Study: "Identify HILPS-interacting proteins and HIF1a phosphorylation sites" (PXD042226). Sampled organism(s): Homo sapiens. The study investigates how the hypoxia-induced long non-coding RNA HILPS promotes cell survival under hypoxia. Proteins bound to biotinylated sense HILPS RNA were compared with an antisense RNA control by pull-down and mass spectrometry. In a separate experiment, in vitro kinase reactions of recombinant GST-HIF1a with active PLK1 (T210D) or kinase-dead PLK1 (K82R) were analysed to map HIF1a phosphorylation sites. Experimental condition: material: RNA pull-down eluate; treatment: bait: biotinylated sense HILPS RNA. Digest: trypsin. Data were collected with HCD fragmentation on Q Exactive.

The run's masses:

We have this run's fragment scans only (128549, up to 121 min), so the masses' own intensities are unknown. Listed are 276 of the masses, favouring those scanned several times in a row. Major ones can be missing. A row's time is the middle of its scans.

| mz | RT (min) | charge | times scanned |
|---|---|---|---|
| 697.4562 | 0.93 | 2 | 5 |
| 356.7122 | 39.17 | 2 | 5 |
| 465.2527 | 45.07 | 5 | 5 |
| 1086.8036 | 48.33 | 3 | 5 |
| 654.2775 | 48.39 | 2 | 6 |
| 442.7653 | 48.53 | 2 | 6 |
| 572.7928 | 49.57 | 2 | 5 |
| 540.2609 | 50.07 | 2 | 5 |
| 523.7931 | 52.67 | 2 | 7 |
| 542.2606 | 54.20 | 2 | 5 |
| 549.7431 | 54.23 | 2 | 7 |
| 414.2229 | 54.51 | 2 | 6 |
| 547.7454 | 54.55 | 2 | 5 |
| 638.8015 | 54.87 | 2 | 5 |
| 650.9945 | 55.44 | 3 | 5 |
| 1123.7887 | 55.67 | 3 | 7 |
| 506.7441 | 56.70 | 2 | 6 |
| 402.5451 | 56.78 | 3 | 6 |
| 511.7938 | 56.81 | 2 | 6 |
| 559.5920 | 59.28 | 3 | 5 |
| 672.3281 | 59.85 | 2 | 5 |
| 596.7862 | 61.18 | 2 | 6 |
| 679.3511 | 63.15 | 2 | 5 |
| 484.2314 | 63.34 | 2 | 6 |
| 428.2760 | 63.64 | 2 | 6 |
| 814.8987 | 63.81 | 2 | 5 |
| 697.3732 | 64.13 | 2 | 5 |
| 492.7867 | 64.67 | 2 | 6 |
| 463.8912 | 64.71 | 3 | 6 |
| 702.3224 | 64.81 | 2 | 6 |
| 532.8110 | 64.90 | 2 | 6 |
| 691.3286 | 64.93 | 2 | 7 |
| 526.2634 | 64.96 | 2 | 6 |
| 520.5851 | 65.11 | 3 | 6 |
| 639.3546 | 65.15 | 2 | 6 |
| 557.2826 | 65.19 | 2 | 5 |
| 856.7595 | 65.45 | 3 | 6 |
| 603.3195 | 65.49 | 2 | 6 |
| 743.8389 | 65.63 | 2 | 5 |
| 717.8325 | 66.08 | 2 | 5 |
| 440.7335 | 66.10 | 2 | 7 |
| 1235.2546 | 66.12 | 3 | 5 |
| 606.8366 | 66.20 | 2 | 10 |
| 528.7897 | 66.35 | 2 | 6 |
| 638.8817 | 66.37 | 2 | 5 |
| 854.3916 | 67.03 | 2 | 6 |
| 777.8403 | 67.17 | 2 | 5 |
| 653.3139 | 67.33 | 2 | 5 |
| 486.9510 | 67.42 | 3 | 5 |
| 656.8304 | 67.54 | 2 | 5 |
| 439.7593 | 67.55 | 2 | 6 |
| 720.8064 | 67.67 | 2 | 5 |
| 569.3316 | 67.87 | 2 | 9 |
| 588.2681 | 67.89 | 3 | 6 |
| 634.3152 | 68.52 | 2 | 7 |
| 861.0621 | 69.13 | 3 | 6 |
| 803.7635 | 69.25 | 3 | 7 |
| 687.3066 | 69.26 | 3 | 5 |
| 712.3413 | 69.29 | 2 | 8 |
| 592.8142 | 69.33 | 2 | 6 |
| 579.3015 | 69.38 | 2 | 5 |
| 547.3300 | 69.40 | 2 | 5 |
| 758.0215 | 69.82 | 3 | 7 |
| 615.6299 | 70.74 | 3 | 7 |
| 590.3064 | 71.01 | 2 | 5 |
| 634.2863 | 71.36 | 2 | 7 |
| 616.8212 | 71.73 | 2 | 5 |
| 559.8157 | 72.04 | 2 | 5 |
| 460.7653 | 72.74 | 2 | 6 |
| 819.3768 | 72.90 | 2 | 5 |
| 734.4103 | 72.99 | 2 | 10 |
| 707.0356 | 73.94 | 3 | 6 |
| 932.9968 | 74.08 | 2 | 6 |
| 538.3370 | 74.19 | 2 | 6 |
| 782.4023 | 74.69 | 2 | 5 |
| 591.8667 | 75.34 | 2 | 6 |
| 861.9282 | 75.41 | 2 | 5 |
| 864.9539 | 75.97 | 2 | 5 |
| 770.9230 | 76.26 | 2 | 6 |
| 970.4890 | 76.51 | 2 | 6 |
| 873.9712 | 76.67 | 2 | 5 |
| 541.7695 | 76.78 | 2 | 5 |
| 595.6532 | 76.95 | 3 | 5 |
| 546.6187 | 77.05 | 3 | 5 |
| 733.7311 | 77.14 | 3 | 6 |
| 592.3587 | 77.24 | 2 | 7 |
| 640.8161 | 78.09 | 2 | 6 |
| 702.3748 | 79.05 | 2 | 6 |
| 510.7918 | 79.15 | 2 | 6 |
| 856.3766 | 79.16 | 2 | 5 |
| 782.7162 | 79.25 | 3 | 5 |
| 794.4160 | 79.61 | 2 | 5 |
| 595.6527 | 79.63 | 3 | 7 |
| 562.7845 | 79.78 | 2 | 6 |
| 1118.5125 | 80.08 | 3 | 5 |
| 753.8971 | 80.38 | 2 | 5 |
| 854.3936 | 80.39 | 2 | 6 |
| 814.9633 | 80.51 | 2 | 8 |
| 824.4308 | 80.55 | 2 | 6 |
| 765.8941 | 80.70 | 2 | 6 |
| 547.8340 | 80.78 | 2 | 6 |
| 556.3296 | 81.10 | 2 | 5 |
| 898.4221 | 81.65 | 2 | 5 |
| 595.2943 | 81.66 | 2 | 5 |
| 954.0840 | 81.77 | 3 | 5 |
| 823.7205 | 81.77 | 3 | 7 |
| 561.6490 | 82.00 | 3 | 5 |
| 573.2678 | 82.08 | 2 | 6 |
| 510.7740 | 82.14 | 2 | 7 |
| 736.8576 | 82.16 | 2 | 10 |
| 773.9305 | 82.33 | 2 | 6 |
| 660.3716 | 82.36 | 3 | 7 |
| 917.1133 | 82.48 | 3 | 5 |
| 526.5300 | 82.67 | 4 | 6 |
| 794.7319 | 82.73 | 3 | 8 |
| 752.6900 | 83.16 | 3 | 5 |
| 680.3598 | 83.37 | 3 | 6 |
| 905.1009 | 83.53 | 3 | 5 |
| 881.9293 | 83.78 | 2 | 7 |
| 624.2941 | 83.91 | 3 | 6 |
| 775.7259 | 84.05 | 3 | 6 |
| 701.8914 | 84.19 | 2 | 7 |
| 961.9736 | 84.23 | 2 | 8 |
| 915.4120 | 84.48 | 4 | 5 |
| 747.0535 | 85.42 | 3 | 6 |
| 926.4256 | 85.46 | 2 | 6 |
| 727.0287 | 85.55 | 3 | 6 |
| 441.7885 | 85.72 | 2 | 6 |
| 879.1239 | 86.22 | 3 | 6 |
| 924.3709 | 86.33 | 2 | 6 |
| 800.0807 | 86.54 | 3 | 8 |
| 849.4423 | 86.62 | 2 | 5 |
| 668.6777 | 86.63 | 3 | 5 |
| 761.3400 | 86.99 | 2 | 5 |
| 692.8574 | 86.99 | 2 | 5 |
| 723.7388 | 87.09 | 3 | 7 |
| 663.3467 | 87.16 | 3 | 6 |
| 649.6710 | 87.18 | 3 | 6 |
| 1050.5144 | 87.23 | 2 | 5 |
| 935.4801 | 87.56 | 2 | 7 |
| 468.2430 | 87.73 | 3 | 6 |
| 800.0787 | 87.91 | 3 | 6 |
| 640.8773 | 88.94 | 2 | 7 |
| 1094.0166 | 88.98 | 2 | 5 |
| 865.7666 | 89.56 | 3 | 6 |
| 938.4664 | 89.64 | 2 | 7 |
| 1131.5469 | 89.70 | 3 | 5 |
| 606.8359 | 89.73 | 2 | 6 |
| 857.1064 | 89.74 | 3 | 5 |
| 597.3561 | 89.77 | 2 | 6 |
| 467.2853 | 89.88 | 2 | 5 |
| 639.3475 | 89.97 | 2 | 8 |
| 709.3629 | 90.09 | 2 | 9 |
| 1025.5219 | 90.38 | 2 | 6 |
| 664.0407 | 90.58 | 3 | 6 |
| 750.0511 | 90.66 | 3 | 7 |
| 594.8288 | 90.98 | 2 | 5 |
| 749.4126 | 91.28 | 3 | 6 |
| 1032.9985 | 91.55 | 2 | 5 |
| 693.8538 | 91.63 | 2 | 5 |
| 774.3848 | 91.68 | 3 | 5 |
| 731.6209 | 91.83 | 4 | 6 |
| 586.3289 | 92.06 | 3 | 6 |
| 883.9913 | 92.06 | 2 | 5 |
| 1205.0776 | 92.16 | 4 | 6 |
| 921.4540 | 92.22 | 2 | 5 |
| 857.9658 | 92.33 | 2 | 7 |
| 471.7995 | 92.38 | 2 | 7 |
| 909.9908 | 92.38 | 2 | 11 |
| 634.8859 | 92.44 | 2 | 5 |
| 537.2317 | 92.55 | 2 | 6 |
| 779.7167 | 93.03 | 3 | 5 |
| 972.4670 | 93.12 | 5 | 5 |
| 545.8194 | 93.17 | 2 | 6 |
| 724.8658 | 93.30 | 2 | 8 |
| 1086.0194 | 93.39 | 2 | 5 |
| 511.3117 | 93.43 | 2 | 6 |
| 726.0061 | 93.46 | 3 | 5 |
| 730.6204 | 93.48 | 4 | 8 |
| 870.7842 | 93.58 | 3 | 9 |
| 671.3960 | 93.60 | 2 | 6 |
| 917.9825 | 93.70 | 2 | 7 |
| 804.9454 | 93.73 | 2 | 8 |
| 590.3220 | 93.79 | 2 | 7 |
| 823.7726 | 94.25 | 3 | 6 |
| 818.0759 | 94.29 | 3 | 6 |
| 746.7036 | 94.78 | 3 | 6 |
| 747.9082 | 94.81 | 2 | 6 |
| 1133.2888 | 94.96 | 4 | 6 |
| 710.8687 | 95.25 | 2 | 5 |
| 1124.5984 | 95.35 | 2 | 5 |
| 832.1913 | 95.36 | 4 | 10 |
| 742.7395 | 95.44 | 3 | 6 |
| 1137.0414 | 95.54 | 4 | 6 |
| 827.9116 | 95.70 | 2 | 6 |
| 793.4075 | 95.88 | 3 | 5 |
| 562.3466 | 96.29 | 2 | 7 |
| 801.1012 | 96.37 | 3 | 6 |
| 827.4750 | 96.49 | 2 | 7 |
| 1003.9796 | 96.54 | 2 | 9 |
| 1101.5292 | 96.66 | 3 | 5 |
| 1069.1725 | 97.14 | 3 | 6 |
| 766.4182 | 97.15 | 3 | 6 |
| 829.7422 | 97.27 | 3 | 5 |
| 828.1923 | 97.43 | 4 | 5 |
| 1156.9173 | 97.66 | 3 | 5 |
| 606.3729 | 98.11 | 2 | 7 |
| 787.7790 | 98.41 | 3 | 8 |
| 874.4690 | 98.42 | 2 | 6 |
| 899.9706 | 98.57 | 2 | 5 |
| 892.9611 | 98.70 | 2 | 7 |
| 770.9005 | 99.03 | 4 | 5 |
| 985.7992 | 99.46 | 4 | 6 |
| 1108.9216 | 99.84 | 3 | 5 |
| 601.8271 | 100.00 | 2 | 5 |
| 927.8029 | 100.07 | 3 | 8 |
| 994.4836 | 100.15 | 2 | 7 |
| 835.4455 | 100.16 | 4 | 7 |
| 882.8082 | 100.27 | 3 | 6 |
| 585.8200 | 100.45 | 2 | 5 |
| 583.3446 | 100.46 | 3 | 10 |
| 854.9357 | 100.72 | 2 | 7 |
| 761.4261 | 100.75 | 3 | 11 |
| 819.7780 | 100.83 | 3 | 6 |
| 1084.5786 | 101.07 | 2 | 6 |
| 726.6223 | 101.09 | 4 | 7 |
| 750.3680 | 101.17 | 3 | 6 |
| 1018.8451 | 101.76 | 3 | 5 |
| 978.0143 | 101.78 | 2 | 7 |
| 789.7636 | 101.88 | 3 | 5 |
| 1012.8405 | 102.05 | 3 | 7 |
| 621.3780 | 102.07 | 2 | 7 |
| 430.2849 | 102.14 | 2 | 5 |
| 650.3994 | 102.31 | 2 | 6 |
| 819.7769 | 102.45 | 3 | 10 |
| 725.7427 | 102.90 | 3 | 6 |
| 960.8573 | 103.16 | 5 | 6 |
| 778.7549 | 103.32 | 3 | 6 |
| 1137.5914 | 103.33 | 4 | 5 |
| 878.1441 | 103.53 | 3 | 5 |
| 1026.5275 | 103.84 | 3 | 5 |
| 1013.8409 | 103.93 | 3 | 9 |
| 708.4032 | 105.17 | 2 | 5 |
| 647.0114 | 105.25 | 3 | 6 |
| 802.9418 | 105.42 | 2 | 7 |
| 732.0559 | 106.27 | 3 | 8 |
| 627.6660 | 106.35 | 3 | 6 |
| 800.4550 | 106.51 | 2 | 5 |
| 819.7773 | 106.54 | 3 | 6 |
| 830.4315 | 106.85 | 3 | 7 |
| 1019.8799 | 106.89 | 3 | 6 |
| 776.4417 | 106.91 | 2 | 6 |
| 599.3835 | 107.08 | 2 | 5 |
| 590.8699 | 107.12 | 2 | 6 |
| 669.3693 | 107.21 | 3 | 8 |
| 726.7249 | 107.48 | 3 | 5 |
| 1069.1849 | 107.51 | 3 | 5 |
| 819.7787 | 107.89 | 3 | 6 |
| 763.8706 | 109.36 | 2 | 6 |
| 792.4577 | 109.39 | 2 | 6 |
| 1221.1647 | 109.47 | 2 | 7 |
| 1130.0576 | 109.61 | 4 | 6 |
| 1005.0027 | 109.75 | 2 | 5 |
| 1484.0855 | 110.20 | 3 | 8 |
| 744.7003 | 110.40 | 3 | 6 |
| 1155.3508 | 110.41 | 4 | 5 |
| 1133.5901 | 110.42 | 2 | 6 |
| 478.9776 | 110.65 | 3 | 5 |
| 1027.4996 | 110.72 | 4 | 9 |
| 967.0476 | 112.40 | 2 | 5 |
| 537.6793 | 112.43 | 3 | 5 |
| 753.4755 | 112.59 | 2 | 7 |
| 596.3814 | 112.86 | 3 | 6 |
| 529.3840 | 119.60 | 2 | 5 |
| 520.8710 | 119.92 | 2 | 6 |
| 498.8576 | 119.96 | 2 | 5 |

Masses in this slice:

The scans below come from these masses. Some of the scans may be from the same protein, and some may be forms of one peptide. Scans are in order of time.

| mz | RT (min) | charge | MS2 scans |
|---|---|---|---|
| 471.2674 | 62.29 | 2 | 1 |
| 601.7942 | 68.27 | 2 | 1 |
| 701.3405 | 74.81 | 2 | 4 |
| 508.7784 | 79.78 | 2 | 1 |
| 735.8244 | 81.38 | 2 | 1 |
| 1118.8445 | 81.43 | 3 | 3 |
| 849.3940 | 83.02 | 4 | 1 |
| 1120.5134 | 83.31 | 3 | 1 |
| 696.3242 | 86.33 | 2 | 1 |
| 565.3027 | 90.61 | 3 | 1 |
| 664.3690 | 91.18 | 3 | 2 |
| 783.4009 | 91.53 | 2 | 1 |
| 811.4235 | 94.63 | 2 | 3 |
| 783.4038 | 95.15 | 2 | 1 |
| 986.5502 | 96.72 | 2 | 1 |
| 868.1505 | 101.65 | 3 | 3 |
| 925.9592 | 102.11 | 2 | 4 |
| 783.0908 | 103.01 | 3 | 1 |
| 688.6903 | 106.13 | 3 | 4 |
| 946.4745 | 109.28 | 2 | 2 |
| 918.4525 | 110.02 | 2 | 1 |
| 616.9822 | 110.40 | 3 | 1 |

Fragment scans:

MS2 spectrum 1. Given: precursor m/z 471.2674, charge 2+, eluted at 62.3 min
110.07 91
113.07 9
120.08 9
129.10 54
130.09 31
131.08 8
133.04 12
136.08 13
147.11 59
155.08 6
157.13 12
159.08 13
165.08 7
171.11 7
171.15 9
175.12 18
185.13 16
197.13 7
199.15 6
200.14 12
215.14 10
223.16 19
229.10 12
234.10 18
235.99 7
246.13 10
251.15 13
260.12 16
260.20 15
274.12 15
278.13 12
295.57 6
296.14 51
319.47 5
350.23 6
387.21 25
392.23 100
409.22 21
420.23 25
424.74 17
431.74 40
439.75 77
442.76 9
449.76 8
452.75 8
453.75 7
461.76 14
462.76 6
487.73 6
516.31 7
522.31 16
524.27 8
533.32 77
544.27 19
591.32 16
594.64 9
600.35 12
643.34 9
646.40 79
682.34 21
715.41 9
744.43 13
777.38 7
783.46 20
Fragment annotation: imm(H) = 110.07, y1-H2O = 129.10, y1-NH3 = 130.09, a2 = 131.08, imm(C(cam)) = 133.04, y1 = 147.11, b2 = 159.08, int HI-CO = 223.16, int LC(+57.02)-CO = 246.13, int HI = 251.15, y2 = 260.20, int LC(+57.02) = 274.12, b3-H2O = 278.13, b3 = 296.14, int ILC(+57.02) = 387.21, y6 2+ = 392.23, b4 = 409.22, y3 = 420.23, y7 2+ = 442.76, precursor-NH3 2+ = 462.76, b5 = 522.31, int HILC(+57.02) = 524.27, y4 = 533.32, y5 = 646.40, b6 = 682.34, y6 = 783.46
Shortlist:
* GTHILC(+57.02)IK (confidence 0.99)
Protein: Pyruvate carboxylase, mitochondrial (PC, P11498)

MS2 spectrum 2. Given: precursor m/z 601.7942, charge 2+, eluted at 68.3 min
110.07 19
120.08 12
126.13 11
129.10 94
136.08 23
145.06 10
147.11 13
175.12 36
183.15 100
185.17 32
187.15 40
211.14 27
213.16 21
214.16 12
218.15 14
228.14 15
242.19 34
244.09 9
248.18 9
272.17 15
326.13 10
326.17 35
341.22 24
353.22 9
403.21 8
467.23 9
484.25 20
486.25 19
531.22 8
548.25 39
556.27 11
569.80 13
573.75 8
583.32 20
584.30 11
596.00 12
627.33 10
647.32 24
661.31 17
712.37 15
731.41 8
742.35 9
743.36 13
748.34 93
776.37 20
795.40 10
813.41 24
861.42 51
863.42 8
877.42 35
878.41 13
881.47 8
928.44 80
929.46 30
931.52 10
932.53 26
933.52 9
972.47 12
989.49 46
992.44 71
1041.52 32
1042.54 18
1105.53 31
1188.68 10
Fragment annotation: y1 = 175.12, a2 = 183.15, b2 = 211.14, b3 = 326.17, y4-CH4SO = 484.25, y4-NH3 = 531.22, y4 = 548.25, b5 = 556.27, y5 = 647.32, y6-CH4SO = 712.37, y6 = 776.37, y7-CH4SO = 813.41, y7 = 877.42, y8-CH4SO = 928.44, y8 = 992.44, y9 = 1105.53
Shortlist:
* PLDTEVPM(+15.99)ER (confidence 0.95)
* PLDTEVP(+15.99)MER (confidence 0.05)
Protein: Pyruvate carboxylase, mitochondrial (PC, P11498)

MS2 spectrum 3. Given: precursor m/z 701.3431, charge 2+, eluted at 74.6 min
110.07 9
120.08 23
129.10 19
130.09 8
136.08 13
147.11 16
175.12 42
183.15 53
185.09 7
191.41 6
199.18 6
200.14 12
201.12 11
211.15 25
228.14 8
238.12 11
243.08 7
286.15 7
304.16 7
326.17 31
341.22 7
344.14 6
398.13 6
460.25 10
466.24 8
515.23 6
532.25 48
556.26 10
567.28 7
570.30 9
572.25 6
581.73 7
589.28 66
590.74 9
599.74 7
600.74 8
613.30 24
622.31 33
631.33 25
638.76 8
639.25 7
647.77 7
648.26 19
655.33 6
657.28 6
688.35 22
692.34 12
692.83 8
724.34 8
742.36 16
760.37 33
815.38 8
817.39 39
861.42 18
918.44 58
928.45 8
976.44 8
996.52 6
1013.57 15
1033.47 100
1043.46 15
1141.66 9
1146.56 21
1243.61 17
Fragment annotation: y1 = 175.12, int PL-CO = 183.15, int PL = 211.15, a3 = 228.14, b3-H2O = 238.12, y2-H2O = 286.15, y2 = 304.16, int PLD = 326.17, y4-NH3 = 515.23, y4 = 532.25, b6-H2O = 567.28, y10-H2O 2+ = 613.30, y10 2+ = 622.31, y5 = 631.33, precursor-H2O 2+ = 692.34, precursor-NH3 2+ = 692.83, y6 = 817.39, y7 = 918.44, y8 = 1033.47, y9 = 1146.56, y10 = 1243.61
Shortlist:
* GTPLDTE(+57.02)VPMER (confidence 0.65)
Protein: Pyruvate carboxylase, mitochondrial (PC, P11498), if the peptide is right

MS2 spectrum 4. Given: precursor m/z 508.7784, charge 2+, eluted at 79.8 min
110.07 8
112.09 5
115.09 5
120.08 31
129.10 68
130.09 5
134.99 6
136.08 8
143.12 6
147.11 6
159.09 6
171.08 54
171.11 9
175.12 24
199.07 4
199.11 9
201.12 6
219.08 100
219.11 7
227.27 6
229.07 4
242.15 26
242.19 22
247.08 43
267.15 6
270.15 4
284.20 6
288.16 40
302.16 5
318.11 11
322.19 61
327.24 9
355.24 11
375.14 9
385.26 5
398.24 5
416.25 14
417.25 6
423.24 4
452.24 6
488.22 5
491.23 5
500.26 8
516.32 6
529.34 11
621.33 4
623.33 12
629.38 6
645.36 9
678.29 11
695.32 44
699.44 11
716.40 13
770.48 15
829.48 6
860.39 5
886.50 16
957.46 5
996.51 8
Fragment annotation: a2 = 219.08, b2-H2O = 229.07, int AGL = 242.15, b2 = 247.08, y3-H2O = 270.15, int GLL = 284.20, y3 = 288.16, b3 = 318.11, int AGLL = 355.24, b4 = 375.14, y4-H2O = 398.24, y4 = 416.25, b5 = 488.22, precursor-NH3 2+ = 500.26, y5 = 529.34, y7 = 699.44, y8 = 770.48
Shortlist:
* DMAGLLKPTA (confidence 0.99)
Protein: Pyruvate carboxylase, mitochondrial (PC, P11498)

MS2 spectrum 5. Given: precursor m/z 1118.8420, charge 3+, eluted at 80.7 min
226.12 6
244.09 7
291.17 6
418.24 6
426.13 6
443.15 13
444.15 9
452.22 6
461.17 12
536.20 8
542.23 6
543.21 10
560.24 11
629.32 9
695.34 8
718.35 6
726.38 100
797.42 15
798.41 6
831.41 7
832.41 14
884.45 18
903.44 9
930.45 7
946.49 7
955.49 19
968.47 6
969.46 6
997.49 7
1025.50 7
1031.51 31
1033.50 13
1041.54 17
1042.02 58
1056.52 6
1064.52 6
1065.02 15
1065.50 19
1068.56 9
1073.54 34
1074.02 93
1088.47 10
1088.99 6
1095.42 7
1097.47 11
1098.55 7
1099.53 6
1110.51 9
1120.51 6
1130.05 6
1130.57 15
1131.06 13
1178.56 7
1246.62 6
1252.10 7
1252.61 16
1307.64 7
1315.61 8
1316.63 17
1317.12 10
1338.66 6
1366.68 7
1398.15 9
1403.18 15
Fragment annotation: y3 = 291.17, b5-H2O = 443.15, b5-NH3 = 444.15, y9 2+ = 452.22, b5 = 461.17, int YENE = 536.20, b6-H2O = 542.23, b6-NH3 = 543.21, b6 = 560.24, y7 = 695.34, y8 = 832.41, y9 = 903.44, y17 2+ = 968.47, y19 2+ = 1025.50, y10 = 1031.51, y20-CH4SO 2+ = 1042.02, y20-H2O 2+ = 1065.02, y20-NH3 2+ = 1065.50, y20 2+ = 1074.02, b20 2+ = 1088.99, b10 = 1095.42, y21-CH4SO 2+ = 1098.55, y21 2+ = 1130.57, y11 = 1178.56, y23 2+ = 1252.10, y23 2+ isotope = 1252.61, y24-H2O 2+ = 1307.64, y12 = 1315.61, y24 2+ = 1316.63, y25 2+ = 1398.15
Shortlist:
* SGNSDVYENEIPGGQYTN(+0.98)LHFQAHSM(+15.99)GLGSK (confidence 0.45)
* SGNSDVYENEIPGGQ(+0.98)YTNLHFQAHSM(+15.99)GLGSK (confidence 0.35)
Protein: Pyruvate carboxylase, mitochondrial (PC, P11498), if the peptide is right

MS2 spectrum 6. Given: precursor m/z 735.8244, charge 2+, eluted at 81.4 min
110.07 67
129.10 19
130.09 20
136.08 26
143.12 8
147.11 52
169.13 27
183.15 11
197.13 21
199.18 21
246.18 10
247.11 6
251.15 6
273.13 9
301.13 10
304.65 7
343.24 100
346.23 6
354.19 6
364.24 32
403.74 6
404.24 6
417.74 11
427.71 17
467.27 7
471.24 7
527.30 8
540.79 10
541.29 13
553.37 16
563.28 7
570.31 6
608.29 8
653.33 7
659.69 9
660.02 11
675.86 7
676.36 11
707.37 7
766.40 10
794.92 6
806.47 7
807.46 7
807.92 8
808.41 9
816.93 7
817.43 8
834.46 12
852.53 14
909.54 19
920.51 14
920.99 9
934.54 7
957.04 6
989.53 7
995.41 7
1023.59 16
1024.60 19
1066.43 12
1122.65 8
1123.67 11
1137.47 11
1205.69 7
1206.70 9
Fragment annotation: y1-H2O = 129.10, y1-NH3 = 130.09, imm(Y) = 136.08, a2 = 143.12, y1 = 147.11, y8 = 995.41, y9 = 1066.43, y10 = 1137.47
Shortlist:
* GLYAAFDC(+57.02)TATMK with a sodium ion in place of a proton (+21.982 Da) (unlocalised) (confidence 0.40)
Protein: Pyruvate carboxylase, mitochondrial (PC, P11498), if the peptide is right

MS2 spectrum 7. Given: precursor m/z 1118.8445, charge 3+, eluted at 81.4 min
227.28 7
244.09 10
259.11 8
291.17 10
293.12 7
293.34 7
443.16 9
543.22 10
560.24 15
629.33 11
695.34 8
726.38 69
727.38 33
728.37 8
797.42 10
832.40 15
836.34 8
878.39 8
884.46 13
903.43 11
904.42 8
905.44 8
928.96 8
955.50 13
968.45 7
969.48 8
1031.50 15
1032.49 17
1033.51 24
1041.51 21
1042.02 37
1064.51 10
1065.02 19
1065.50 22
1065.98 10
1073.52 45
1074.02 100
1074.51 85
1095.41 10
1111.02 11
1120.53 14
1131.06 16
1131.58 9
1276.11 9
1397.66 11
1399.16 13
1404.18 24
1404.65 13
Fragment annotation: b3 = 259.11, y3 = 291.17, b5-H2O = 443.16, b6-NH3 = 543.22, b6 = 560.24, y7 = 695.34, y8 = 832.40, y9 = 903.43, y10 = 1031.50, y28 3+ = 1032.49, y20-CH4SO 2+ = 1041.51, y20-CH4SO 2+ isotope = 1042.02, y20-H2O 2+ = 1064.51, y20-NH3 2+ = 1065.02, y20 2+ = 1073.52, y20 2+ isotope = 1074.02, b10 = 1095.41, y25 2+ = 1397.66
Shortlist:
* SGNSDVYENEIPGGQYTNLHFQAHSM(+15.99)GLGSK via the M+1 peak (confidence 0.70)
* SGNSDVYENEIPGGQYTN(+0.98)LHFQAHSM(+15.99)GLGSK (confidence 0.05)
Protein: Pyruvate carboxylase, mitochondrial (PC, P11498), if the peptide is right

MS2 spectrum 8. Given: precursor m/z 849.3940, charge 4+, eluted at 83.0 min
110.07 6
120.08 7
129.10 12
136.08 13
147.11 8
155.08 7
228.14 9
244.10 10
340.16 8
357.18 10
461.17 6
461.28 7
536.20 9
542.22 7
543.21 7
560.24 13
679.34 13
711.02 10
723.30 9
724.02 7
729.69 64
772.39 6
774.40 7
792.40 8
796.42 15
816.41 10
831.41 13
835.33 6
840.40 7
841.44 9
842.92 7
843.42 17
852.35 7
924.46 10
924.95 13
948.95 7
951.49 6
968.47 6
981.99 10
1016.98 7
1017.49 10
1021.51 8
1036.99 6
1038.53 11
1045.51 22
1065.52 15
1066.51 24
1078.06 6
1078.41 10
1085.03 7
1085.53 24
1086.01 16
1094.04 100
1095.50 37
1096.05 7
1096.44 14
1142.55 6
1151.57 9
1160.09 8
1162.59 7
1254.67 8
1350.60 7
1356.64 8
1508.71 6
Fragment annotation: imm(H) = 110.07, imm(F) = 120.08, y1-H2O = 129.10, imm(Y) = 136.08, y1 = 147.11, int PG = 155.08, int NL = 228.14, int EN = 244.10, int PGGQ = 340.16, int NEI = 357.18, b5 = 461.17, y5 = 461.28, int YENE = 536.20, b6-H2O = 542.22, b6-NH3 = 543.21, b6 = 560.24, y7 = 679.34, b7 = 723.30, y20 3+ = 729.69, y14 2+ = 792.40, y8 = 816.41, b8-NH3 = 835.33, y15 2+ = 842.92, b8 = 852.35, y16 2+ = 924.46, y16 2+ isotope = 924.95, y18 2+ = 1016.98, y18 2+ isotope = 1017.49, y19-NH3 2+ = 1036.99, y19 2+ = 1045.51, b10-NH3 = 1078.41, y20-H2O 2+ = 1085.03, y20-NH3 2+ = 1085.53, y20 2+ = 1094.04, y11 = 1162.59, y12 = 1356.64
Shortlist:
* SGNSDVYENEIPGGQYTNLH(+57.02)FQAHSMGLGSK (confidence 0.85)
Protein: Pyruvate carboxylase, mitochondrial (PC, P11498)

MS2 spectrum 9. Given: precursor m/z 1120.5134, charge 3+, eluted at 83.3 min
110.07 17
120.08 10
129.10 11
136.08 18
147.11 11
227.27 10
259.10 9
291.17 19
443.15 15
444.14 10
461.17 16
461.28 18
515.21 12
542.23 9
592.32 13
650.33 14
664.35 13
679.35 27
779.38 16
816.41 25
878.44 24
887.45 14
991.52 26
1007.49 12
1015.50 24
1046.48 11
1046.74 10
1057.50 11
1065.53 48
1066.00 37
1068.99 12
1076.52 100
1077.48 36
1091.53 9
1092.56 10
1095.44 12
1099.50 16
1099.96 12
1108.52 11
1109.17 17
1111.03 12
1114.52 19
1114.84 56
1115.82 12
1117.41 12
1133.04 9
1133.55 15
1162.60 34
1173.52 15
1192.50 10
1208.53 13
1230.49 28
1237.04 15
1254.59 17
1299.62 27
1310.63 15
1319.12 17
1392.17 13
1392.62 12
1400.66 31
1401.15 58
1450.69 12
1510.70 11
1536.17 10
Relative to scan 8, the neutral mass is about 35.03 Da lighter. Shared peaks include scan 8's b5, y1, y5, y7, y8 and y11.
Fragment annotation: imm(H) = 110.07, imm(F) = 120.08, y1-H2O = 129.10, imm(Y) = 136.08, y1 = 147.11, b3 = 259.10, y3 = 291.17, b5-H2O = 443.15, b5-NH3 = 444.14, b5 = 461.17, y5 = 461.28, b6-H2O = 542.23, y6 = 592.32, y12 2+ = 650.33, y7 = 679.35, y8 = 816.41, y9 = 887.45, y10 = 1015.50, y20 2+ = 1065.53, b20 2+ = 1099.50, precursor-H2O 3+ = 1114.52, precursor-NH3 3+ = 1114.84, b10 = 1117.41, y11 = 1162.60, b11 = 1230.49, b22 2+ = 1237.04, y23 2+ = 1254.59, y12 = 1299.62, y24-NH3 2+ = 1310.63, y24 2+ = 1319.12, y25 2+ = 1400.66, y25 2+ isotope = 1401.15
Shortlist:
* SGNSDVYENEIPGGQYTNLHFQAHSMGLGSK with a sodium ion in place of a proton (+21.982 Da); the site is not settled (confidence 0.90)
Protein: Pyruvate carboxylase, mitochondrial (PC, P11498)

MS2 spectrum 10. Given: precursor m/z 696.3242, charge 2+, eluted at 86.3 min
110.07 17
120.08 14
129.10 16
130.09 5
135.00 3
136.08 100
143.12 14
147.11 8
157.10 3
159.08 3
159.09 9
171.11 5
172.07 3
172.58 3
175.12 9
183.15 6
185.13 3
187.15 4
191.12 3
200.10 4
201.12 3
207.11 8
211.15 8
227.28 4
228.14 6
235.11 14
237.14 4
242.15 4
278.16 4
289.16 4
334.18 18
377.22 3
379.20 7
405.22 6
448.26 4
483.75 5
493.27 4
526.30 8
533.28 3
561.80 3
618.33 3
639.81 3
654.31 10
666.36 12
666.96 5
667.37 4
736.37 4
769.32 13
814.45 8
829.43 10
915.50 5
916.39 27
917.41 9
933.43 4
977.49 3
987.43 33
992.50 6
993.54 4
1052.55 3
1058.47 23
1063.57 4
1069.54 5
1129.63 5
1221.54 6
Fragment annotation: imm(F) = 120.08, y1-H2O = 129.10, y1-NH3 = 130.09, imm(Y) = 136.08, a2 = 143.12, y1 = 147.11, b2 = 171.11, int YA-CO = 207.11, int YA = 235.11, y2 = 278.16, b3 = 334.18, a4 = 377.22, y3 = 379.20, b4 = 405.22, y5-H2O = 533.28, y6 = 654.31, y7 = 769.32, y8 = 916.39, y9 = 987.43, y10 = 1058.47, y11 = 1221.54
Shortlist:
* GLYAAFDCTATMK (confidence 0.99)
Protein: Pyruvate carboxylase, mitochondrial (PC, P11498)

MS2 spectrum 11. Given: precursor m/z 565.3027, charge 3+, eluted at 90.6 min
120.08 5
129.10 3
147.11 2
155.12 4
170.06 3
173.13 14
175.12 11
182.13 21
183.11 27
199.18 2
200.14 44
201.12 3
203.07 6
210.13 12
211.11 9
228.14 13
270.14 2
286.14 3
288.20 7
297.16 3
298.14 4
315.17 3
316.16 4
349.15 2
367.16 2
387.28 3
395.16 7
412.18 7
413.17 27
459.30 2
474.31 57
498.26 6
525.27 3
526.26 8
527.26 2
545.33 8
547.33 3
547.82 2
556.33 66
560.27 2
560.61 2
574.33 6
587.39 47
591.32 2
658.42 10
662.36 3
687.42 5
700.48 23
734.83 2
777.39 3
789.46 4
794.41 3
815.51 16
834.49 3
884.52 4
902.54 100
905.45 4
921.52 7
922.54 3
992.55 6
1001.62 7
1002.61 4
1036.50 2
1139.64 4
Fragment annotation: y1-H2O = 129.10, y1 = 147.11, b2-H2O = 182.13, b2-NH3 = 183.11, b2 = 200.14, y5 = 545.33, b5 = 591.32, y6 = 658.42, b6 = 662.36, b7 = 777.39, y7 = 789.46, b8 = 905.45, b9 = 1036.50
Shortlist:
* KAYVEAN(+0.98)QMLGDLIK (confidence 0.90)
* KAYVEANQ(+0.98)MLGDLIK (confidence 0.05)
Protein: Pyruvate carboxylase, mitochondrial (PC, P11498)

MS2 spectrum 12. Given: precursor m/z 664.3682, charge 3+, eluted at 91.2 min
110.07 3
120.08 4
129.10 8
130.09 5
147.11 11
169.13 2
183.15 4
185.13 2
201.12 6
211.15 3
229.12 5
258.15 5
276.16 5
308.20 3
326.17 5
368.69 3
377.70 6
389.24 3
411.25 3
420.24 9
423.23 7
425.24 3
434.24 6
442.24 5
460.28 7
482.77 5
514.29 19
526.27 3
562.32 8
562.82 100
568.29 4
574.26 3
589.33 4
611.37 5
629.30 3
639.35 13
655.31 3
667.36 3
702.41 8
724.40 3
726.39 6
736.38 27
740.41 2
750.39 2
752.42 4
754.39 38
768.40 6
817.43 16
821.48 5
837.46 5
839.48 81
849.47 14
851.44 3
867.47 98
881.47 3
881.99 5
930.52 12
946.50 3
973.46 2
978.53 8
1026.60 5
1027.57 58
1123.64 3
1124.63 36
Fragment annotation: y1-H2O = 129.10, y1-NH3 = 130.09, y1 = 147.11, int LP-CO = 183.15, int AL = 185.13, a2 = 201.12, int LP = 211.15, b2 = 229.12, a3 = 258.15, y2 = 276.16, int LPP = 308.20, int PLD = 326.17, b8-H2O 2+ = 368.69, b8 2+ = 377.70, y3 = 389.24, int PPLD = 423.23, b9-H2O 2+ = 425.24, b9 2+ = 434.24, b4 = 442.24, y4 = 460.28, b10 2+ = 482.77, y9 2+ = 514.29, y10 2+ = 562.82, y5 = 589.33, y6 = 702.41, a8 = 726.39, b8-H2O = 736.38, b8 = 754.39, y7 = 817.43, a9 = 839.48, b17-H2O 2+ = 849.47, b9 = 867.47, y17 2+ = 881.99, y8 = 930.52, y9 = 1027.57, y10 = 1124.63
Shortlist:
* VEGRPGASLPPLDLQ(+0.98)ALEK (confidence 0.99)
Protein: Pyruvate carboxylase, mitochondrial (PC, P11498)

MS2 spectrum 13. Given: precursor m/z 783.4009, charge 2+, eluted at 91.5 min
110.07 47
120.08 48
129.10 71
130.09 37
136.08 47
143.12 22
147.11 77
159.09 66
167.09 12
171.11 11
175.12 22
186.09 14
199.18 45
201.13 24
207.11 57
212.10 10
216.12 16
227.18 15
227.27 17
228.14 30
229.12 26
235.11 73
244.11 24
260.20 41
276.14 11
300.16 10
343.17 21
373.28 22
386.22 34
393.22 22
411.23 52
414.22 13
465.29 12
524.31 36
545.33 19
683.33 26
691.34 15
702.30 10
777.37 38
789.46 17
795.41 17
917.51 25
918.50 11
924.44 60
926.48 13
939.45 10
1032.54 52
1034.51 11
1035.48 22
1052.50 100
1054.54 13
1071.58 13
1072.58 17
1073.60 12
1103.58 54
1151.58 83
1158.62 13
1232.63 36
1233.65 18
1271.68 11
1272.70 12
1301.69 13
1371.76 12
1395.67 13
Relative to scan 11, the neutral mass is about 128.10 Da lighter. Shared peaks include that scan's y1, y5 and y7.
Fragment annotation: y1-H2O = 129.10, y1-NH3 = 130.09, imm(Y) = 136.08, y1 = 147.11, a2 = 207.11, b2 = 235.11, y2 = 260.20, int VEA = 300.16, y3 = 373.28, y5 = 545.33, y7 = 789.46, y8 = 918.50, y9 = 1032.54, y10 = 1103.58, y11 = 1232.63
Shortlist:
* AYVEANQ(+0.98)MLGDLIK (confidence 0.60)
* AYVEAN(+0.98)QMLGDLIK (confidence 0.40)
Protein: Pyruvate carboxylase, mitochondrial (PC, P11498)

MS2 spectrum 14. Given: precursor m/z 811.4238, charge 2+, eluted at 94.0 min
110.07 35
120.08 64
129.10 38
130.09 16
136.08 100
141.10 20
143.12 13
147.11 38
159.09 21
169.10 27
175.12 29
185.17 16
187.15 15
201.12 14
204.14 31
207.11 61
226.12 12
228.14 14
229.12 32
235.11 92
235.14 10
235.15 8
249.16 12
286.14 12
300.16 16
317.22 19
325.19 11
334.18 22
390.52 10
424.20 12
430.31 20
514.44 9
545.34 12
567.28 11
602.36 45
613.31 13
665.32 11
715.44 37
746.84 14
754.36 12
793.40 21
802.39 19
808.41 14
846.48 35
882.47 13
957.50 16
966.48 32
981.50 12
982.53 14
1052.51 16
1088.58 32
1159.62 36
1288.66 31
Fragment annotation: none
Shortlist: no reliable match

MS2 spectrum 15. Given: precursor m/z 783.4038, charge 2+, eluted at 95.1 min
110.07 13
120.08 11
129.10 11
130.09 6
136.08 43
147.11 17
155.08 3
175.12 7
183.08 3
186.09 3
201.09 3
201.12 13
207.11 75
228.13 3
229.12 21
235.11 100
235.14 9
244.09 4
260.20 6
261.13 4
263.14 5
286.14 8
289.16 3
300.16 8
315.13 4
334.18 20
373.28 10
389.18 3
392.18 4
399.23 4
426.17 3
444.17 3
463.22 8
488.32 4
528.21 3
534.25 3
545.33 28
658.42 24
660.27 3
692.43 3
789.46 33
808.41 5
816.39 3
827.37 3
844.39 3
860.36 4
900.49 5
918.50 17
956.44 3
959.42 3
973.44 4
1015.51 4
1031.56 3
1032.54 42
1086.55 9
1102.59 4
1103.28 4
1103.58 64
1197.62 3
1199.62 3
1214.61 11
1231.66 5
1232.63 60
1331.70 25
Compared with scan 11, the neutral mass is about 128.09 Da lighter. The peaks in common include scan 11's y1, y5, y6 and y7. Moved by the same mass: scan 11's b5 to 463.22 (b4 here).
Fragment annotation: y1-H2O = 129.10, y1-NH3 = 130.09, imm(Y) = 136.08, y1 = 147.11, int EA-H2O = 183.08, int AN = 186.09, int EA = 201.09, int VE-CO = 201.12, a2 = 207.11, int VE = 229.12, b2 = 235.11, int YV-CO = 235.14, int NQ(+0.98) = 244.09, y2 = 260.20, int YV = 263.14, int LGD = 286.14, int VEA = 300.16, int EAN = 315.13, b3 = 334.18, y3 = 373.28, int YVE = 392.18, int LGDL = 399.23, int EANQ(+0.98) = 444.17, b4 = 463.22, y4 = 488.32, y5 = 545.33, y6 = 658.42, y7 = 789.46, y8-H2O = 900.49, y8 = 918.50, y9-NH3 = 1015.51, y9 = 1032.54, y10-NH3 = 1086.55, y10 = 1103.58, y11-H2O = 1214.61, y11 = 1232.63, y12 = 1331.70
Shortlist:
* AYVEANQ(+0.98)MLGDLIK (confidence 0.99)
Protein: Pyruvate carboxylase, mitochondrial (PC, P11498)

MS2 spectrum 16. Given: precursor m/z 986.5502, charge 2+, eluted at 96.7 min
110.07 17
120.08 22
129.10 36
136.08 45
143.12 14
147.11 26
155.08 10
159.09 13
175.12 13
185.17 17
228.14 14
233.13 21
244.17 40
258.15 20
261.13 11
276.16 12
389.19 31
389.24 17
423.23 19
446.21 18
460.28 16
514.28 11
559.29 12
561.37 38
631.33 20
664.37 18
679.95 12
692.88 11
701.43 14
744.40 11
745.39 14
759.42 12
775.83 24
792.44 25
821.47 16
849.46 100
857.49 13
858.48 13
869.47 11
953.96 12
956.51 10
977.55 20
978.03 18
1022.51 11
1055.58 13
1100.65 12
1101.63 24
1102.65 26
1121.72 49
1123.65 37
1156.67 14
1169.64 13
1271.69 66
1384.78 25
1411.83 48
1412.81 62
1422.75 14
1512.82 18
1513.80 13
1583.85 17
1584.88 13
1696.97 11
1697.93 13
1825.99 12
Fragment annotation: y1-H2O = 129.10, y1 = 147.11, a3 = 258.15, y2 = 276.16, y3 = 389.24, int PPLD = 423.23, y4 = 460.28, int PPLDLQ = 664.37, b14 2+ = 692.88, y6 = 701.43, b16 2+ = 792.44, a9 = 821.47, b9 = 849.46, precursor-H2O 2+ = 977.55, precursor-NH3 2+ = 978.03, y10 = 1123.65, b12 = 1156.67, b13 = 1271.69, b14 = 1384.78, b15 = 1512.82, b16 = 1583.85, b17 = 1696.97, b18 = 1825.99
Shortlist:
* VEGRPGAS(-18.01)LPPLDLQALEK (confidence 0.20)
* VE(-18.01)GRPGASLPPLDLQALEK (confidence 0.20)
Protein: Pyruvate carboxylase, mitochondrial (PC, P11498), if the peptide is right

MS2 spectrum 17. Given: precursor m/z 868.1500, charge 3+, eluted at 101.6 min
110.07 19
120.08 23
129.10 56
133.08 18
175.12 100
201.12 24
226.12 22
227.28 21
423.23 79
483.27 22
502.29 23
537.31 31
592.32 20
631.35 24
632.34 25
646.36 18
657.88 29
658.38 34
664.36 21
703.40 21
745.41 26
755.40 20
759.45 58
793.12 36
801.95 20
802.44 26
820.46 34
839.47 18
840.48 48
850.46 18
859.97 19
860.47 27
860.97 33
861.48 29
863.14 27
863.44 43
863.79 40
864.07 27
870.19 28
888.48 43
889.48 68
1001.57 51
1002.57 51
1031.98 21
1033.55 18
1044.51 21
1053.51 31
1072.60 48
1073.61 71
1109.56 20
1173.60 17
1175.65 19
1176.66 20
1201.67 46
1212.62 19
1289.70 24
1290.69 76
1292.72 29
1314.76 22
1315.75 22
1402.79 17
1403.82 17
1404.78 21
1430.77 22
Fragment annotation: y1 = 175.12, a2 = 201.12, int PGA = 226.12, int PPLD = 423.23, y4 = 502.29, y10-NH3 2+ = 592.32, y5 = 631.35, y6 = 759.45, b9-NH3 = 850.46, y15-NH3 2+ = 859.97, y15-NH3 2+ isotope = 860.47, y15-NH3 2+ 2nd isotope = 860.97, y7 = 888.48, y8 = 1001.57, y8 isotope = 1002.57, y9 = 1072.60, b13 = 1289.70, b14 = 1402.79
Shortlist:
* VEGRPGASLPPLDLQALEKELVDR (confidence 0.90)
Protein: Pyruvate carboxylase, mitochondrial (PC, P11498)

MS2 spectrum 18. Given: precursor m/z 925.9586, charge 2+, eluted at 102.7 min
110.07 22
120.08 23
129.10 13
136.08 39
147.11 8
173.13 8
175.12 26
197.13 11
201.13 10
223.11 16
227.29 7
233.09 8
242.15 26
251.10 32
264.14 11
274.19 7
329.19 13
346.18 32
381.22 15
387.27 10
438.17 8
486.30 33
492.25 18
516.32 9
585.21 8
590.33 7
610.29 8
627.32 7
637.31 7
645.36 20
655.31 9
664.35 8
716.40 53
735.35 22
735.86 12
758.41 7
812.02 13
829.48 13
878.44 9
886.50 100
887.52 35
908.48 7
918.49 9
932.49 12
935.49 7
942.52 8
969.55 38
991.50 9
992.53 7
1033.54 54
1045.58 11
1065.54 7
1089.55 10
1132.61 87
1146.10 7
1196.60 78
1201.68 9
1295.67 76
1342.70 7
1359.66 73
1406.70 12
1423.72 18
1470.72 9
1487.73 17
Fragment annotation: imm(Y) = 136.08, int SL-CO = 173.13, y1 = 175.12, int SL = 201.13, a2 = 223.11, b2-H2O = 233.09, int LQ = 242.15, b2 = 251.10, y2 = 274.19, b3-H2O = 346.18, y3 = 387.27, b4 = 492.25, y4 = 516.32, a5 = 627.32, b5-H2O = 637.31, y5 = 645.36, b5 = 655.31, y6 = 716.40, y12-H2O 2+ = 735.35, y12-NH3 2+ = 735.86, y7 = 829.48, y8 = 886.50, y9-CH4SO = 969.55, y9 = 1033.54, y10-CH4SO = 1132.61, y10 = 1196.60, y11-CH4SO = 1295.67, y11 = 1359.66, y12-CH4SO = 1423.72, y12-NH3 = 1470.72, y12 = 1487.73
Shortlist:
* YSLQYYM(+15.99)GLAEELVR (confidence 0.99)
Protein: Pyruvate carboxylase, mitochondrial (PC, P11498)

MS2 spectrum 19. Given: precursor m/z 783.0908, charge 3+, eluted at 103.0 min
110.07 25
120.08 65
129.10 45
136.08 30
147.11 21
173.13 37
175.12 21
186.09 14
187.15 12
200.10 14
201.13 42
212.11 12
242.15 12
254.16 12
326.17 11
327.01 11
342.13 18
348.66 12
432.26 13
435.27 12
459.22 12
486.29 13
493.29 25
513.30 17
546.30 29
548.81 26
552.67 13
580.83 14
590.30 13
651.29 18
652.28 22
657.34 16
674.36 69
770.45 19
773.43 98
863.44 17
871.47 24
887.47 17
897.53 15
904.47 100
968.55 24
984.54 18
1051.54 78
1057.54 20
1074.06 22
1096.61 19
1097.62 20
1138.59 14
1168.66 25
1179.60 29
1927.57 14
Fragment annotation: imm(F) = 120.08, a2 = 173.13, y1 = 175.12, int AQ = 200.10, b2 = 201.13, y4 = 432.26, int PSSKI = 513.30, y5 = 546.30, y10 2+ = 590.30, y6-NH3 = 657.34, y6 = 674.36, y7 = 773.43, y8 = 904.47, b10 = 984.54, y9 = 1051.54, y20 2+ = 1074.06, b11 = 1097.62, b12 = 1168.66, y10 = 1179.60
Shortlist:
* VTPSSKIVGDLAQFMVQNGLSR (confidence 0.99)
Protein: Pyruvate carboxylase, mitochondrial (PC, P11498)

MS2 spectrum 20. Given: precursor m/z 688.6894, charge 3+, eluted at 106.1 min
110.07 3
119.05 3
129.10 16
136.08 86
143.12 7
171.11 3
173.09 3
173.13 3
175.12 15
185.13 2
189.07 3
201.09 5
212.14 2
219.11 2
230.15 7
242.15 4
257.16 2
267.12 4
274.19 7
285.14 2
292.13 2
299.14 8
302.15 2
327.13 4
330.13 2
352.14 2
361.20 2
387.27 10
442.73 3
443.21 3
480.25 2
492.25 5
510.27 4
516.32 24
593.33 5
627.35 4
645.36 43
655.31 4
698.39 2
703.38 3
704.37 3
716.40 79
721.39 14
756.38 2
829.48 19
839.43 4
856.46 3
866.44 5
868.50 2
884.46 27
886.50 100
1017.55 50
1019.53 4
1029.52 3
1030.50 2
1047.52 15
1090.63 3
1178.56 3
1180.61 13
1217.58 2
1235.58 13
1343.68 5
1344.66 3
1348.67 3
Against scan 18, the neutral mass is about 213.14 Da heavier. Recurring here: that scan's y1, y2, y3, y4, y5, y6, y7 and y8.
Fragment annotation: imm(Y) = 136.08, int GL-CO = 143.12, int GL = 171.11, int AE-CO = 173.09, y1 = 175.12, int LA = 185.13, int MG = 189.07, int AE = 201.09, b2-H2O = 212.14, b2 = 230.15, int LQ = 242.15, y2-NH3 = 257.16, y2 = 274.19, int QY = 292.13, int YY-CO = 299.14, int MGL = 302.15, int YY = 327.13, int AEE = 330.13, int YMG = 352.14, b6 2+ = 361.20, y3 = 387.27, b7 2+ = 442.73, int LAEE = 443.21, b4 = 480.25, int YSLQ = 492.25, y4 = 516.32, b5 = 593.33, y5-H2O = 627.35, y5 = 645.36, y6-H2O = 698.39, b6-H2O = 703.38, b6-NH3 = 704.37, y6 = 716.40, b6 = 721.39, y7 = 829.48, a7 = 856.46, b7-H2O = 866.44, y8-H2O = 868.50, b7 = 884.46, y8 = 886.50, y9 = 1017.55, a8 = 1019.53, b8-NH3 = 1030.50, b8 = 1047.52, b9 = 1178.56, y10 = 1180.61, b10-H2O = 1217.58, b10 = 1235.58, y11 = 1343.68, b11 = 1348.67
Shortlist:
* TKYSLQYYMGLAEELVR (confidence 0.95)
Protein: Pyruvate carboxylase, mitochondrial (PC, P11498)

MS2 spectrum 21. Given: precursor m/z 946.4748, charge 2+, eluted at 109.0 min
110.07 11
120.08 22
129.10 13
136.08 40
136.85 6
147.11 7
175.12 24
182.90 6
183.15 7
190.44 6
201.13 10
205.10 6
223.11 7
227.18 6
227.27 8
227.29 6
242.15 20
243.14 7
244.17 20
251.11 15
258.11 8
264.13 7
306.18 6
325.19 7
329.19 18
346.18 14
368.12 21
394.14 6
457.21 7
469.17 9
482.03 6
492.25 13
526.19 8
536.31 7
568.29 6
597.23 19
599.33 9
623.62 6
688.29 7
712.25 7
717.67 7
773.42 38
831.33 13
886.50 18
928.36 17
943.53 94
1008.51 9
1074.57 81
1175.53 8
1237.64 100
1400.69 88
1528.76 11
Fragment annotation: imm(Y) = 136.08, y1 = 175.12, int SL = 201.13, a2 = 223.11, int LQ = 242.15, b2 = 251.11, int SLQ = 329.19, b3-H2O = 346.18, b4 = 492.25, y6 = 773.42, y7 = 886.50, y8 = 943.53, y9 = 1074.57, y10 = 1237.64, y11 = 1400.69, y12 = 1528.76
Shortlist:
* YSLQYYMGLAEE(+57.02)LVR (confidence 0.35)
* YSLQYYMGLAE(+57.02)ELVR (confidence 0.35)
Protein: Pyruvate carboxylase, mitochondrial (PC, P11498), if the peptide is right

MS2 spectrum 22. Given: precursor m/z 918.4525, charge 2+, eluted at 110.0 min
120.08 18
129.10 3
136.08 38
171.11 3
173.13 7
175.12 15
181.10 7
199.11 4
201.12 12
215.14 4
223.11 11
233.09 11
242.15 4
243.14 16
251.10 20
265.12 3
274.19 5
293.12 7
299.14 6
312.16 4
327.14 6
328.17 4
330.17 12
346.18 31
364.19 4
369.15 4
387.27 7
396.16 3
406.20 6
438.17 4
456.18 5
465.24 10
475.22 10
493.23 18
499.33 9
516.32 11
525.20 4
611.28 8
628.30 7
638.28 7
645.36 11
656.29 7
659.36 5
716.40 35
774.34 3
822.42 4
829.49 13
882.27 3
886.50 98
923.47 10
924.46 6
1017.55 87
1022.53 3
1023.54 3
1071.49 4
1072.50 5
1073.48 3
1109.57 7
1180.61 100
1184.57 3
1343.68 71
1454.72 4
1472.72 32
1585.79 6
Compared with scan 18, the neutral mass is about 15.01 Da lighter. The peaks in common include scan 18's y1, y2, y3, y4, y5, y6, y7 and y8. Shifted by that mass: scan 18's y12 to 1472.72.
Fragment annotation: imm(Y) = 136.08, int GL = 171.11, int SL-CO = 173.13, y1 = 175.12, int SL = 201.12, int LQ(+0.98)-CO = 215.14, a2 = 223.11, b2-H2O = 233.09, int GLA = 242.15, int LQ(+0.98) = 243.14, b2 = 251.10, int Q(+0.98)Y-CO = 265.12, y2 = 274.19, int Q(+0.98)Y = 293.12, int YY-CO = 299.14, int SLQ(+0.98)-H2O = 312.16, int YY = 327.14, int SLQ(+0.98) = 330.17, b3-H2O = 346.18, b3 = 364.19, y3 = 387.27, int LQ(+0.98)Y = 406.20, int Q(+0.98)YY = 456.18, a4 = 465.24, b4-H2O = 475.22, b4 = 493.23, y4 = 516.32, b5-H2O = 638.28, y5 = 645.36, b5 = 656.29, y6 = 716.40, y7 = 829.49, y8 = 886.50, y9 = 1017.55, y10 = 1180.61, y11 = 1343.68, y12-H2O = 1454.72, y12 = 1472.72, y13 = 1585.79
Shortlist:
* YSLQ(+0.98)YYMGLAEELVR (confidence 0.99)
Protein: Pyruvate carboxylase, mitochondrial (PC, P11498)

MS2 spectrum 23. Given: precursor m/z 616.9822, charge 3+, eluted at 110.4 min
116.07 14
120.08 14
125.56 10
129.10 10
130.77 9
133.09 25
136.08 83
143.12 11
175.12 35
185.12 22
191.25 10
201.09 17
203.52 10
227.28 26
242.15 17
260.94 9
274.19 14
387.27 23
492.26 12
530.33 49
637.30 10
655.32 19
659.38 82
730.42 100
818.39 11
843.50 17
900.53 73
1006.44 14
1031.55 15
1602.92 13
Against scan 18, this peptide measures about 1.98 Da lighter. The peaks in common include that scan's b4, b5, y1, y2 and y3. Moved by the same mass: scan 18's y9 to 1031.55.
Fragment annotation: imm(Y) = 136.08, y1 = 175.12, int AE = 201.09, int LQ = 242.15, y2 = 274.19, y3 = 387.27, b4 = 492.26, y4 = 530.33, b5-H2O = 637.30, b5 = 655.32, y5 = 659.38, y6 = 730.42, b6 = 818.39, y7 = 843.50, y8 = 900.53, b8 = 1006.44, y9 = 1031.55
Shortlist:
* YSLQYYMGLAEE(+14.02)LVR (confidence 0.85)
Protein: Pyruvate carboxylase, mitochondrial (PC, P11498)

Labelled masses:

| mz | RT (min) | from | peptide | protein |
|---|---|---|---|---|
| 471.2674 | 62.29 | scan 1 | GTHILC(+57.02)IK | PC |
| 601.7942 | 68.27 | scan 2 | PLDTEVPM(+15.99)ER (site uncertain) | PC |
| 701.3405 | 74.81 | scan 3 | GTPLDTE(+57.02)VPMER (uncertain) | PC, if the peptide is right |
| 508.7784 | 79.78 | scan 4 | DMAGLLKPTA | PC |
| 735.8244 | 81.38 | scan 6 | GLYAAFDC(+57.02)TATMK with a sodium ion in place of a proton (+21.982 Da) (unlocalised) (only a guess) | PC, if the peptide is right |
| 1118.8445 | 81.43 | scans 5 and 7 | SGNSDVYENEIPGGQYTNLHFQAHSM(+15.99)GLGSK via the M+1 peak (uncertain) | PC, if the peptide is right |
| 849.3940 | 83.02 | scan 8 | SGNSDVYENEIPGGQYTNLH(+57.02)FQAHSMGLGSK | PC |
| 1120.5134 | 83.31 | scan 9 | SGNSDVYENEIPGGQYTNLHFQAHSMGLGSK, carrying a sodium ion in place of a proton (+21.982 Da) at an undetermined site | PC |
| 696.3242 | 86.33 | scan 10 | GLYAAFDCTATMK | PC |
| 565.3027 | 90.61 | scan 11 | KAYVEAN(+0.98)QMLGDLIK (site uncertain) | PC |
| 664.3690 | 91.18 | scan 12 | VEGRPGASLPPLDLQ(+0.98)ALEK | PC |
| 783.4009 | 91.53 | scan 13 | AYVEANQ(+0.98)MLGDLIK (site uncertain) | PC |
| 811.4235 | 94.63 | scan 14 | unassigned | - |
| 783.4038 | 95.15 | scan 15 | AYVEANQ(+0.98)MLGDLIK | PC |
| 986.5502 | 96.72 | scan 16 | VEGRPGAS(-18.01)LPPLDLQALEK (only a guess) | PC, if the peptide is right |
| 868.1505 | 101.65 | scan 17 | VEGRPGASLPPLDLQALEKELVDR | PC |
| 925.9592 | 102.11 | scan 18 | YSLQYYM(+15.99)GLAEELVR | PC |
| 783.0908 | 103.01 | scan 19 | VTPSSKIVGDLAQFMVQNGLSR | PC |
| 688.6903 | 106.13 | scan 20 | TKYSLQYYMGLAEELVR | PC |
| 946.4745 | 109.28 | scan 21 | YSLQYYMGLAEE(+57.02)LVR (only a guess) | PC, if the peptide is right |
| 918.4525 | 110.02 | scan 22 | YSLQ(+0.98)YYMGLAEELVR | PC |
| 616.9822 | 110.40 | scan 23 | YSLQYYMGLAEE(+14.02)LVR | PC |

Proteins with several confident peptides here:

- Scans 1, 2, 4, 8, 9, 10, 11, 12, 13, 15, 17, 18, 19, 20, 22 and 23: 12 peptides of Pyruvate carboxylase, mitochondrial (PC, P11498). These scans cover residues 716-732, 734-751, 821-830, 843-886, 892-928 and 974-997 of its 1178 residues. Scans 3, 5, 6, 7, 16 and 21 may belong here too.